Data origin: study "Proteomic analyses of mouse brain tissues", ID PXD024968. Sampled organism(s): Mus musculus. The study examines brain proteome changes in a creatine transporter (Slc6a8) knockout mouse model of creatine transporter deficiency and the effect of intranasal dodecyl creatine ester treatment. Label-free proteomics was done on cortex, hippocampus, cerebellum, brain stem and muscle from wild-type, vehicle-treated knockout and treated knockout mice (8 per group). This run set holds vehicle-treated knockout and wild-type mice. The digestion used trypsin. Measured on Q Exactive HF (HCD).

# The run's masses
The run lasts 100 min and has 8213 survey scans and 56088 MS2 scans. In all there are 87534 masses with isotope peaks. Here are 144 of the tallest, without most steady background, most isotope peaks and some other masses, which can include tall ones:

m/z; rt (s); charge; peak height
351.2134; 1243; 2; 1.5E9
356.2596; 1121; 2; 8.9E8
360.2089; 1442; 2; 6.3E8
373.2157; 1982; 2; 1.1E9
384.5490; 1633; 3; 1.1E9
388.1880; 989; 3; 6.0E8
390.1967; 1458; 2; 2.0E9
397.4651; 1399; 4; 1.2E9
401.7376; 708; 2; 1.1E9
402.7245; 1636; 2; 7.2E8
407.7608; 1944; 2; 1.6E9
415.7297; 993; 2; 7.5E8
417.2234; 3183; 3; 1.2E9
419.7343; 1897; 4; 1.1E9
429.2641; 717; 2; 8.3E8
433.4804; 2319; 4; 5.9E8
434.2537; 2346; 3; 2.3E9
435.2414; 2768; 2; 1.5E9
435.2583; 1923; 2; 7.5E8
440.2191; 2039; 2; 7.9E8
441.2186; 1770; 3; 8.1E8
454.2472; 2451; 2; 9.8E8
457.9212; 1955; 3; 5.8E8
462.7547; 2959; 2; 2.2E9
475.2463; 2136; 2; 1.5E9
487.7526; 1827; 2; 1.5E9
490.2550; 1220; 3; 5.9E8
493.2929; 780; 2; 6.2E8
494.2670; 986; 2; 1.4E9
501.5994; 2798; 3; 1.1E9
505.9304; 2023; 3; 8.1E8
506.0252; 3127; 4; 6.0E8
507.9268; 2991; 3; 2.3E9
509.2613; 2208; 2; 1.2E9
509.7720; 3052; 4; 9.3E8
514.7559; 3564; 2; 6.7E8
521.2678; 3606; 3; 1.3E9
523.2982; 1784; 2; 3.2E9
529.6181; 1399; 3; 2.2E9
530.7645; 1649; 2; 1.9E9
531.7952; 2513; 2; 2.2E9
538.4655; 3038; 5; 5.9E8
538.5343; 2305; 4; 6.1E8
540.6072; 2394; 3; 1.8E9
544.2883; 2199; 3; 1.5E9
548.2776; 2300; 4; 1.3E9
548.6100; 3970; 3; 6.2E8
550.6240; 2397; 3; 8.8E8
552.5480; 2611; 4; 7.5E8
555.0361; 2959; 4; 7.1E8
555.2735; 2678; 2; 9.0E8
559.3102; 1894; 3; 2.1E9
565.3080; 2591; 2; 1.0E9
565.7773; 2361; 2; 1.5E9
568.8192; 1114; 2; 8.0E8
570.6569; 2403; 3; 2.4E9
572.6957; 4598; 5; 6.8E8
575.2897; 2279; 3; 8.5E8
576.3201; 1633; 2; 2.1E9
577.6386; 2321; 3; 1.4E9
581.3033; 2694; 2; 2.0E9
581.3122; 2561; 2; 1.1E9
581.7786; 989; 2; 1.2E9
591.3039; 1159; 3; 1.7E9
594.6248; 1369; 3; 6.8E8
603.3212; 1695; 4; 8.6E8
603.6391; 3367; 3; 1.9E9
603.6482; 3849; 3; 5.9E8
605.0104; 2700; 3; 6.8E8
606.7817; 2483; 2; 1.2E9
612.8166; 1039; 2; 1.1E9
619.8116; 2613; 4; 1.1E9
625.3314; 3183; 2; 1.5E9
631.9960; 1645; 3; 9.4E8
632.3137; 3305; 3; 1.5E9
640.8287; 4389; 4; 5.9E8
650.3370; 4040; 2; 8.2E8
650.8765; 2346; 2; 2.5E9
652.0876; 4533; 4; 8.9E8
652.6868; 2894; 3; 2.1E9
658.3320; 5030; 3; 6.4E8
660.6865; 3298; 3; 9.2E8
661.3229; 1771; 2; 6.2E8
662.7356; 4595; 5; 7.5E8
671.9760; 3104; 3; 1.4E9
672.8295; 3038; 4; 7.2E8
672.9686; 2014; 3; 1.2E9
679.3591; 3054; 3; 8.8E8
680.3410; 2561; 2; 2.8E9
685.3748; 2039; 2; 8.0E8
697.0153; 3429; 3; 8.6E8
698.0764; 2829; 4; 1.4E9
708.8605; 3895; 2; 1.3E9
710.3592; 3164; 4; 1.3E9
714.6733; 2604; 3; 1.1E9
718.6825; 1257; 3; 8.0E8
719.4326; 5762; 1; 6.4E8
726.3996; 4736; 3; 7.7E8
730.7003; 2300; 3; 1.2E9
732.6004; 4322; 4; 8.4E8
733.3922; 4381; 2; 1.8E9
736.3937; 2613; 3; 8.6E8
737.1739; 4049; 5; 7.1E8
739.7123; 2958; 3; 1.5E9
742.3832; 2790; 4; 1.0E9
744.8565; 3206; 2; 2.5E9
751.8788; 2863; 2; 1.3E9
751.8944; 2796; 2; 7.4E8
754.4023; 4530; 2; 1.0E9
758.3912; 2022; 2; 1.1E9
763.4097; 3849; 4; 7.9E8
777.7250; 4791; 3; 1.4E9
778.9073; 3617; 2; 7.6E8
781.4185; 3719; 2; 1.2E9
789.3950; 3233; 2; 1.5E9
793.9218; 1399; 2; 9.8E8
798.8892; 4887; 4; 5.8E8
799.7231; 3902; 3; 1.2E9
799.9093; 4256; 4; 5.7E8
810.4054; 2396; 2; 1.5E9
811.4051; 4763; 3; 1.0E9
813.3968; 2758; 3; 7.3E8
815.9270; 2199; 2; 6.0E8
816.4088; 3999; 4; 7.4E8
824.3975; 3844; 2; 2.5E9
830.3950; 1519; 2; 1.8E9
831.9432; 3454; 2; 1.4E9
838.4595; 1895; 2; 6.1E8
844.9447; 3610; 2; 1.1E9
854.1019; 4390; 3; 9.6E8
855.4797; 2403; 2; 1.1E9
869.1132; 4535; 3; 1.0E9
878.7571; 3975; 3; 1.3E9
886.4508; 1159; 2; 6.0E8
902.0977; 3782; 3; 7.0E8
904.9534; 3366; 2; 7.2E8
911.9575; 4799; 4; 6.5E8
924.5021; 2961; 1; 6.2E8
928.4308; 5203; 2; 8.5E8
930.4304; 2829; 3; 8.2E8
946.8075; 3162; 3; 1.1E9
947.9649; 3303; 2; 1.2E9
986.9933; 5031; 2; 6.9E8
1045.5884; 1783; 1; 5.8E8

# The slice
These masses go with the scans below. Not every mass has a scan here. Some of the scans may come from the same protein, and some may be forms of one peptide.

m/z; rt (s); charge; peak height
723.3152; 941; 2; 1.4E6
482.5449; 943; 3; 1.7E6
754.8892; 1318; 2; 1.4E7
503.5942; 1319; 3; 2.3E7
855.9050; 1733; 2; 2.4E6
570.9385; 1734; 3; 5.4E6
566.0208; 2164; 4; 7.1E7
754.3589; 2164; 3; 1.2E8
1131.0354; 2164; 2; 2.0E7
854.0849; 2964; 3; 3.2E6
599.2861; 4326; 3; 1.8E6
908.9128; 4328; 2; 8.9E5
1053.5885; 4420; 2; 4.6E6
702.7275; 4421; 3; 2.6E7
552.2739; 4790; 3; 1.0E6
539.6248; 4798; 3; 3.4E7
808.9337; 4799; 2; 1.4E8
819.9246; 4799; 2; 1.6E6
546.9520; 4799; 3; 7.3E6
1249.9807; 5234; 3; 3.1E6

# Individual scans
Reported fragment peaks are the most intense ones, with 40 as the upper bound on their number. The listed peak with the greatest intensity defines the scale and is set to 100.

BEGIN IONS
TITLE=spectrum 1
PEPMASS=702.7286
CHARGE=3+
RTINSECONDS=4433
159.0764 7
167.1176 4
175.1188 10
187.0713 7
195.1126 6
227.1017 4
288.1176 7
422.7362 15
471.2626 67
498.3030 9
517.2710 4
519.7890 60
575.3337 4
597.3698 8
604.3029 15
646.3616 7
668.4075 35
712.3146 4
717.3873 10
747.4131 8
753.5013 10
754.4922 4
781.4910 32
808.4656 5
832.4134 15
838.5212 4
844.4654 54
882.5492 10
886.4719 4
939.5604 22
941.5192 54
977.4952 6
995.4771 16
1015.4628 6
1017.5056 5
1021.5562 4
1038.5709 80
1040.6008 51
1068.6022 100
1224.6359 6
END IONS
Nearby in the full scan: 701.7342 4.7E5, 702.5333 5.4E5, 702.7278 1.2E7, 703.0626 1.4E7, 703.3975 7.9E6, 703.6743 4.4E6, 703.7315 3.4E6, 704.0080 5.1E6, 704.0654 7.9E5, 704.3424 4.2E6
Identified fragments: 175.1188 (y1); 575.3337 (y4); 646.3616 (y5); 747.4131 (y6); 844.4654 (y7); 422.7362 (y7^2); 941.5192 (y8); 471.2626 (y8^2); 1038.5709 (y9); 519.7890 (y9^2); 1224.6359 (y11); 498.3030 (b4); 597.3698 (b5); 668.4075 (b6); 781.4910 (b7); 939.5604 (b9); 1068.6022 (b10); 604.3029 (y11-NH3^2); 753.5013 (a7); 1040.6008 (a10); 159.0764 (int TG); 167.1176 (int PP-CO); 187.0713 (int GE); 195.1126 (int PP); 227.1017 (int EP); 288.1176 (int TGE)
Peptide call: LRLDVAITGEPPPTATWLR 99%

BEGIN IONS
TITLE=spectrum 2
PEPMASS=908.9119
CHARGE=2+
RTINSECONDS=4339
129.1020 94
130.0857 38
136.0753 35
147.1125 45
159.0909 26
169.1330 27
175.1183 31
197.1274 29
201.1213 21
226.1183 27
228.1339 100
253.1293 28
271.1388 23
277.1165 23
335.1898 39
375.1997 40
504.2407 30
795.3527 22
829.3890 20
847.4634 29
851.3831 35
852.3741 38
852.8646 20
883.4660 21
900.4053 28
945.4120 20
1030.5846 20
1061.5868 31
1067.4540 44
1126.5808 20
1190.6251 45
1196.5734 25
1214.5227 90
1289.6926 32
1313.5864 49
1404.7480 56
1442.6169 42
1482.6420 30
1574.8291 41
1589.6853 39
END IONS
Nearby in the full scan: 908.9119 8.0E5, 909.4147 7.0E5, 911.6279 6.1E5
Identified fragments: 147.1125 (y1); 335.1898 (y3); 851.3831 (y7); 1067.4540 (y9); 1214.5227 (y10); 1313.5864 (y11); 1442.6169 (y12); 1589.6853 (y13); 795.3527 (y13^2); 852.3741 (y14^2); 228.1339 (b2); 375.1997 (b3); 504.2407 (b4); 1482.6420 (b12); 129.1020 (y1-H2O); 130.0857 (y1-NH3); 900.4053 (precursor-NH3^2); 277.1165 (int FE); 136.0753 (immonium Y)
Peptide call: INFEVFTDTTYESTK plus a sodium ion in place of a proton (+21.982 Da), site not determined 90%

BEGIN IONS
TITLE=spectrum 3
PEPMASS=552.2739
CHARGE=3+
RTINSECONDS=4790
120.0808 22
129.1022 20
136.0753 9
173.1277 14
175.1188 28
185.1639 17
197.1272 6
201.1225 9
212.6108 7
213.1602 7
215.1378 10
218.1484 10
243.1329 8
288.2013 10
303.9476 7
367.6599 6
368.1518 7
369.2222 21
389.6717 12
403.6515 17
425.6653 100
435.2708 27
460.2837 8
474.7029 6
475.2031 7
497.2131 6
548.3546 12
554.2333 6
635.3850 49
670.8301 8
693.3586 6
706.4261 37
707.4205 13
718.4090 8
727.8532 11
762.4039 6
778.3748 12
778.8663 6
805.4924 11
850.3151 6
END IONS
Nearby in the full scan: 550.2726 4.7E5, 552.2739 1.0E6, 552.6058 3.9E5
Identified fragments: 175.1188 (y1); 288.2013 (y2); 435.2708 (y3); 548.3546 (y4); 635.3850 (y5); 706.4261 (y6); 805.4924 (y7); 670.8301 (y12^2); 727.8532 (y13^2); 778.3748 (y14^2); 201.1225 (b2); 850.3151 (b8); 173.1277 (a2); 197.1272 (int PV); 120.0808 (immonium F)
Peptide call: VTNPVGEDVASIFLR plus a calcium ion in place of two protons (+37.947 Da), site not determined 90%

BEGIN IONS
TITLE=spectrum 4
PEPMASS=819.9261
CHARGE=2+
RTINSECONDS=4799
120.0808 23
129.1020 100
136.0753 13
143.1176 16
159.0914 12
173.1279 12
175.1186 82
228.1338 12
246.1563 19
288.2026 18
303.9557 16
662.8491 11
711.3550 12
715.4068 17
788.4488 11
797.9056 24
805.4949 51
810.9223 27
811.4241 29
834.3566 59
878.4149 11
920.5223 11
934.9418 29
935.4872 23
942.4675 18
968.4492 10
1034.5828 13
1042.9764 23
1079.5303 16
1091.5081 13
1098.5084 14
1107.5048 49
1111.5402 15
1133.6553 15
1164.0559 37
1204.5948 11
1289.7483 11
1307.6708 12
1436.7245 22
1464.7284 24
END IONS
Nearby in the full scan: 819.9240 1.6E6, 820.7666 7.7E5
Against scan 3, this peptide measures about 15.96 Da lighter. The peaks in common include that scan's y1, y2 and y7. Shifted by that mass, divided by the ion's charge: scan 3's b8 to 834.3566, y12^2 to 662.8491.
Identified fragments: 175.1186 (y1); 288.2026 (y2); 805.4949 (y7); 920.5223 (y8); 662.8491 (y12^2); 834.3566 (b8); 1091.5081 (b11); 1204.5948 (b12); 1464.7284 (b14); 1111.5402 (y10-NH3); 1307.6708 (y12-NH3); 711.3550 (y13-NH3^2); 173.1279 (a2); 810.9223 (precursor-H2O^2); 811.4241 (precursor-NH3^2); 120.0808 (immonium F)
Peptide call: VTNPVGEDVASIFLR and a sodium ion in place of a proton (+21.982 Da), position not fixed by the fragments 90%

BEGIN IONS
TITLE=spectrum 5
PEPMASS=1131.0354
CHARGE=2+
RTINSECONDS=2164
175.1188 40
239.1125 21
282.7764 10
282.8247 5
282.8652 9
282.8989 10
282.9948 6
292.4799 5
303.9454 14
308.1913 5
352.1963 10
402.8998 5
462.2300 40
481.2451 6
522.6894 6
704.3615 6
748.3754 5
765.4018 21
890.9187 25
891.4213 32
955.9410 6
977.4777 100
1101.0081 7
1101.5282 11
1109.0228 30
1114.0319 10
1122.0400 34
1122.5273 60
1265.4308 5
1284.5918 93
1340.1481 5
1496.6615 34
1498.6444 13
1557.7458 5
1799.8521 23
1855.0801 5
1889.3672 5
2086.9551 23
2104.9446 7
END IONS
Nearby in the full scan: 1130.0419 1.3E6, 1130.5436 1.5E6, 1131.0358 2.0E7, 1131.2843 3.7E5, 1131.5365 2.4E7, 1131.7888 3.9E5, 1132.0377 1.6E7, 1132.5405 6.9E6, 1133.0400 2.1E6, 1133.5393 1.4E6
Identified fragments: 175.1188 (y1); 462.2300 (y4); 704.3615 (y6); 1284.5918 (y11); 1496.6615 (y13); 890.9187 (y15^2); 239.1125 (b2); 352.1963 (b3); 481.2451 (b4); 765.4018 (b6); 977.4777 (b8); 1799.8521 (b15); 2086.9551 (b18); 748.3754 (b6-NH3); 891.4213 (b15-H2O^2); 1122.0400 (precursor-H2O^2); 1122.5273 (precursor-NH3^2)
Peptide call: THIEQRPDC[+57.0215]SSFVIESAER 90%

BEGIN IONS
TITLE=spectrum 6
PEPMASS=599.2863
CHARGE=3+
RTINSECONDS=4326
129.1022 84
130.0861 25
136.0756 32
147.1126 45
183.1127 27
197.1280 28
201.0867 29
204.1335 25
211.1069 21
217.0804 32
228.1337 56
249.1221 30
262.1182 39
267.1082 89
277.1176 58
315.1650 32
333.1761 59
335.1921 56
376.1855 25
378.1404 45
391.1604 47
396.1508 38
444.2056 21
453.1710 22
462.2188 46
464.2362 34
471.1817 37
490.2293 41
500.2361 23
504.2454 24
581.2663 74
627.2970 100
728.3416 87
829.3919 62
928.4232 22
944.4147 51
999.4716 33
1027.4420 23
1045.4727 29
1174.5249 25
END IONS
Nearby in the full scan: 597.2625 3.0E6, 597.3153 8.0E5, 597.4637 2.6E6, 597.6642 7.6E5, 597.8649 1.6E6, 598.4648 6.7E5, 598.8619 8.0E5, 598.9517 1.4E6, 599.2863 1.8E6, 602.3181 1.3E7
Identified fragments: 147.1126 (y1); 335.1921 (y3); 464.2362 (y4); 627.2970 (y5); 728.3416 (y6); 829.3919 (y7); 944.4147 (y8); 1045.4727 (y9); 228.1337 (b2); 504.2454 (b4); 129.1022 (y1-H2O); 130.0861 (y1-NH3); 1174.5249 (y10-H2O); 211.1069 (b2-NH3); 376.1855 (int FEV); 391.1604 (int NFE); 490.2293 (int NFEV); 136.0756 (immonium Y)
Peptide call: INFEVFTDTTYESTK as its M+1 isotope 99%

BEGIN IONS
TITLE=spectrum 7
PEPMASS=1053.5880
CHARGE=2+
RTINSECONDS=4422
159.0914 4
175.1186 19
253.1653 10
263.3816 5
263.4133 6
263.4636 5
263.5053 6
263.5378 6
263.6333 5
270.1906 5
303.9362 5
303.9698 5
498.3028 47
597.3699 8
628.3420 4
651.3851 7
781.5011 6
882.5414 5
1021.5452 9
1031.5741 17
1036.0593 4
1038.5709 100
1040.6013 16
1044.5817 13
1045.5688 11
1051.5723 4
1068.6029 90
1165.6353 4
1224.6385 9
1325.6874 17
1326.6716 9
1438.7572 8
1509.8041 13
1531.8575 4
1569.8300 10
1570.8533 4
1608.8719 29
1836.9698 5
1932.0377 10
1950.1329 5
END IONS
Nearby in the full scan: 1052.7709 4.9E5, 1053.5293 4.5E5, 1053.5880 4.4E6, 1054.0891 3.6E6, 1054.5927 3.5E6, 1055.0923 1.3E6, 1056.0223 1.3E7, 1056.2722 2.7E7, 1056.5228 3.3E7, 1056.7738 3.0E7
Same neutral mass as scan 1, at another charge and at about the same time. Shared peaks include that scan's b4, b5, b7, b10, y1, y9 and y11.
Identified fragments: 175.1186 (y1); 1038.5709 (y9); 1224.6385 (y11); 1325.6874 (y12); 1438.7572 (y13); 1509.8041 (y14); 1608.8719 (y15); 1836.9698 (y17); 270.1906 (b2); 498.3028 (b4); 597.3699 (b5); 781.5011 (b7); 882.5414 (b8); 1068.6029 (b10); 1165.6353 (b11); 1531.8575 (b15); 1932.0377 (b18); 1021.5452 (y9-NH3); 253.1653 (b2-NH3); 651.3851 (b6-NH3); 1051.5723 (b10-NH3); 1040.6013 (a10); 1044.5817 (precursor-H2O^2); 159.0914 (immonium W)
Peptide call: LRLDVAITGEPPPTATWLR 99%

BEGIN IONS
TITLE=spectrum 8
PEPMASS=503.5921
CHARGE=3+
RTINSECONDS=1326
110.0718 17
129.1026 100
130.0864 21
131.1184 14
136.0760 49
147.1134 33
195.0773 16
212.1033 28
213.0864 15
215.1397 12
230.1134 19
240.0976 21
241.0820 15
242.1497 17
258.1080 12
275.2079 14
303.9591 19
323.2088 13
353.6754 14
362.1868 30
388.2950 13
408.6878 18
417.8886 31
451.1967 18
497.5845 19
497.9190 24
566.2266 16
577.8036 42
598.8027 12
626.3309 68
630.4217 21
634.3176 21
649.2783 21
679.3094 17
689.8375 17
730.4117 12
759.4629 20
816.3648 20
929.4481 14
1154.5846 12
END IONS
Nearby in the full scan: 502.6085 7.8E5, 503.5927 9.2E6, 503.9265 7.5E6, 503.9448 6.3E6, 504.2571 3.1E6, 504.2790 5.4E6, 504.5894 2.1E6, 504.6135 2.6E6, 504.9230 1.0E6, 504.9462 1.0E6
Identified fragments: 147.1134 (y1); 451.1967 (y4); 566.2266 (y5); 679.3094 (y6); 816.3648 (y7); 408.6878 (y7^2); 929.4481 (y8); 1154.5846 (y10); 577.8036 (y10^2); 626.3309 (y11^2); 417.8886 (y11^3); 258.1080 (b2); 129.1026 (y1-H2O); 130.0864 (y1-NH3); 240.0976 (b2-H2O); 241.0820 (b2-NH3); 230.1134 (a2); 497.5845 (precursor-H2O^3); 497.9190 (precursor-NH3^3); 323.2088 (int PPK); 110.0718 (immonium H)
Peptide call: QEPPKIHLDC[+57.0215]SGK 90%

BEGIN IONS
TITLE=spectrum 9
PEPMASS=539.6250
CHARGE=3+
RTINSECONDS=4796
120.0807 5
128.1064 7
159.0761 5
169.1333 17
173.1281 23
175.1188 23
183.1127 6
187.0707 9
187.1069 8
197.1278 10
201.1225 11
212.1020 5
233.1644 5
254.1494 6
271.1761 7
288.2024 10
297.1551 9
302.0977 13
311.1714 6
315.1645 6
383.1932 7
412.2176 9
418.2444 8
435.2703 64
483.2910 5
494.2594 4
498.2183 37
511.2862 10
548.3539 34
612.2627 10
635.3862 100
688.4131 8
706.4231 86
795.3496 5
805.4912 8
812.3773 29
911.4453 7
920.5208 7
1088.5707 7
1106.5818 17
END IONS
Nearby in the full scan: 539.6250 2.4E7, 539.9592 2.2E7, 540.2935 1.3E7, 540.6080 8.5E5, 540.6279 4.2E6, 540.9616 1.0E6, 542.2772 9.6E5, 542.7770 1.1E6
Against scan 4, the neutral mass is about 21.98 Da lighter. Shared peaks include scan 4's y1, y2, y7 and y8. Shifted by that mass: that scan's b8 to 812.3773.
Identified fragments: 175.1188 (y1); 288.2024 (y2); 435.2703 (y3); 548.3539 (y4); 635.3862 (y5); 706.4231 (y6); 805.4912 (y7); 920.5208 (y8); 1106.5818 (y10); 201.1225 (b2); 315.1645 (b3); 412.2176 (b4); 511.2862 (b5); 812.3773 (b8); 911.4453 (b9); 271.1761 (y2-NH3); 418.2444 (y3-NH3); 688.4131 (y6-H2O); 1088.5707 (y10-H2O); 183.1127 (b2-H2O); 297.1551 (b3-H2O); 494.2594 (b5-NH3); 795.3496 (b8-NH3); 173.1281 (a2); 483.2910 (a5); 159.0761 (int AS); 169.1333 (int PV-CO); 187.0707 (int GE); 197.1278 (int PV); 212.1020 (int NP); 254.1494 (int PVG); 302.0977 (int GED); 311.1714 (int NPV); 383.1932 (int PVGE); 498.2183 (int PVGED); 120.0807 (immonium F)
Peptide call: VTNPVGEDVASIFLR 99%

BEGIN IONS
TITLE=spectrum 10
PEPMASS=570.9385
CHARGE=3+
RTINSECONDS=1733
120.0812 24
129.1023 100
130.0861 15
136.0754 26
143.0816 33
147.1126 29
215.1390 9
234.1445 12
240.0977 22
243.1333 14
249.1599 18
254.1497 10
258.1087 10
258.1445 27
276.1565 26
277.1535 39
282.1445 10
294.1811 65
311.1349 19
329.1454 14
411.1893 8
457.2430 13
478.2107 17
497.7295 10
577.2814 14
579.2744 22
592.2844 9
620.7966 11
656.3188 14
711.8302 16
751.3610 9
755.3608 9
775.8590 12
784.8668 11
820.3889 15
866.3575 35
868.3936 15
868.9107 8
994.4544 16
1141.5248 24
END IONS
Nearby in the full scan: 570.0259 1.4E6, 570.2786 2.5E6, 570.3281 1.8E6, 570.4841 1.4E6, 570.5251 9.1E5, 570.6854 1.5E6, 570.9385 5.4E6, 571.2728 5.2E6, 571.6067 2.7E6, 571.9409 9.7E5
Identified fragments: 147.1126 (y1); 276.1565 (y2); 478.2107 (y4); 577.2814 (y5); 866.3575 (y7); 994.4544 (y8); 497.7295 (y8^2); 1141.5248 (y9); 620.7966 (y10^2); 656.3188 (y11^2); 784.8668 (y13^2); 820.3889 (y14^2); 143.0816 (b2); 129.1023 (y1-H2O); 130.0861 (y1-NH3); 258.1445 (y2-H2O); 711.8302 (y12-NH3^2); 775.8590 (y13-H2O^2); 240.0977 (int EQ-H2O); 258.1087 (int EQ); 311.1349 (int AEQ-H2O); 329.1454 (int AEQ); 120.0812 (immonium F)
Peptide call: AAEQAVFKC[+57.0215]EVSDEK 99%

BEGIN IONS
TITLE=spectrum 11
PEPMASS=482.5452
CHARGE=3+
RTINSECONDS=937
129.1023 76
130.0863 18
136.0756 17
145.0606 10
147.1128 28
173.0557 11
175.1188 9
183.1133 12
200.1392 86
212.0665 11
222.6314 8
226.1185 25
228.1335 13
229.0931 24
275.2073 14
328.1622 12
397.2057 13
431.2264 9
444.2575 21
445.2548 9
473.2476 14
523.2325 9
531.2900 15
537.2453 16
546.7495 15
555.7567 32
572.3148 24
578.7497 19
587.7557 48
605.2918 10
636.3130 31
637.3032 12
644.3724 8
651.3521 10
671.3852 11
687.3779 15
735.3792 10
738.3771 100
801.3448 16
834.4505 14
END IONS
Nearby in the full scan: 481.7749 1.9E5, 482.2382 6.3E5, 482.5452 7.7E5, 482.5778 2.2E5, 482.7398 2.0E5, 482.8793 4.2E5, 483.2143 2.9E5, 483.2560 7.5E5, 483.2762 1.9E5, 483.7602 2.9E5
Identified fragments: 147.1128 (y1); 397.2057 (y3); 523.2325 (y8^2); 587.7557 (y9^2); 173.0557 (b2); 129.1023 (y1-H2O); 130.0863 (y1-NH3); 555.7567 (y9-CH4SO^2); 578.7497 (y9-H2O^2); 145.0606 (a2); 136.0756 (immonium Y)
Peptide call: DGVEM[+15.9949]TREDSYK 90%
Likely also present: ARNDESQLSPATR [z=3] - 175.1188 (y1); 444.2575 (y4); 531.2900 (y5); 644.3724 (y6); 801.3448 (b7)

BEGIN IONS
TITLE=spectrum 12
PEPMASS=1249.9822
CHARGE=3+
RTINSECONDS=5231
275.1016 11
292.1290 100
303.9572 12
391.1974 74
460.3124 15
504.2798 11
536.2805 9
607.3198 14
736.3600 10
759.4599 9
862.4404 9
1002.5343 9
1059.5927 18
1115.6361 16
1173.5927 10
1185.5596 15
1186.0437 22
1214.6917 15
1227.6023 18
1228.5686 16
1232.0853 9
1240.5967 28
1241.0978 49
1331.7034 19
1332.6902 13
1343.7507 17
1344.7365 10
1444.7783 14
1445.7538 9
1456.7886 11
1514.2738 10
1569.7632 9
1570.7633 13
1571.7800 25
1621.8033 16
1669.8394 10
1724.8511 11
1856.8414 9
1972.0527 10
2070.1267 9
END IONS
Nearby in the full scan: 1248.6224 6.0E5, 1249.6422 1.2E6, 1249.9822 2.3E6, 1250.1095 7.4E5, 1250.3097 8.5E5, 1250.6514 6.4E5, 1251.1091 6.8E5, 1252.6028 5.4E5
Identified fragments: 460.3124 (y4); 759.4599 (y7); 1002.5343 (y9); 1115.6361 (y10); 1214.6917 (y11); 1343.7507 (y12); 2070.1267 (y18); 1514.2738 (y27^2); 1621.8033 (y29^2); 292.1290 (b2); 391.1974 (b3); 504.2798 (b4); 1669.8394 (y30-NH3^2); 275.1016 (b2-NH3)
Peptide call: YQVITNGGQC[+57.0215]EAELIVEEKQLEVLQDIADLTVK as its M+2 isotope 65% or YQVITN[+0.9840]GGQC[+57.0215]EAELIVEEKQLEVLQDIADLTVK as its M+1 isotope 25%
Either deamidation, or the instrument picked a heavier isotope.

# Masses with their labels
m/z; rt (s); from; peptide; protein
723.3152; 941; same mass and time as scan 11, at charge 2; DGVEM[+15.9949]TREDSYK; Mybpc2
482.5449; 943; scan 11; DGVEM[+15.9949]TREDSYK; Mybpc2
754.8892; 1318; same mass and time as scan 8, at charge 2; QEPPKIHLDC[+57.0215]SGK; Mybpc2
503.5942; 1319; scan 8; QEPPKIHLDC[+57.0215]SGK; Mybpc2
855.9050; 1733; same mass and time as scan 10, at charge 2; AAEQAVFKC[+57.0215]EVSDEK; Mybpc2
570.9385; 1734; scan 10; AAEQAVFKC[+57.0215]EVSDEK; Mybpc2
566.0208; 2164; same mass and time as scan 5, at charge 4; THIEQRPDC[+57.0215]SSFVIESAER; Mybpc2
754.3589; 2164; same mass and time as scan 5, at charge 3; THIEQRPDC[+57.0215]SSFVIESAER; Mybpc2
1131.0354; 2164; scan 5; THIEQRPDC[+57.0215]SSFVIESAER; Mybpc2
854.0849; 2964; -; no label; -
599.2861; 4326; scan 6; INFEVFTDTTYESTK as its M+1 isotope; Mybpc2
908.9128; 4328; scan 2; INFEVFTDTTYESTK, carrying a sodium ion in place of a proton (+21.982 Da) at an undetermined site; Mybpc2
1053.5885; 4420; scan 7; LRLDVAITGEPPPTATWLR; Mybpc2
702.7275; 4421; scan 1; LRLDVAITGEPPPTATWLR; Mybpc2
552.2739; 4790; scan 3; VTNPVGEDVASIFLR plus a calcium ion in place of two protons (+37.947 Da), site not determined; Mybpc2
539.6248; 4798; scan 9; VTNPVGEDVASIFLR; Mybpc2
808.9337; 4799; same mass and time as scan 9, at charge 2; VTNPVGEDVASIFLR; Mybpc2
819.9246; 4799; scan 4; VTNPVGEDVASIFLR + a sodium ion in place of a proton (+21.982 Da) (site open); Mybpc2
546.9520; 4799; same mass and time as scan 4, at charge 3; VTNPVGEDVASIFLR with a sodium ion in place of a proton (+21.982 Da); the site is not settled; Mybpc2
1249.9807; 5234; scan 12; YQVITNGGQC[+57.0215]EAELIVEEKQLEVLQDIADLTVK as its M+2 isotope (uncertain); Mybpc2

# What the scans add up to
- Scans 1, 2, 3, 4, 5, 6, 7, 8, 9, 10, 11 and 12: 8 peptides of Myosin-binding protein C, fast-type (Mybpc2, Q5XKE0). These scans cover residues 376-387, 414-461, 531-543, 557-575, 587-605, 615-629 and 683-697 of its 1136 residues.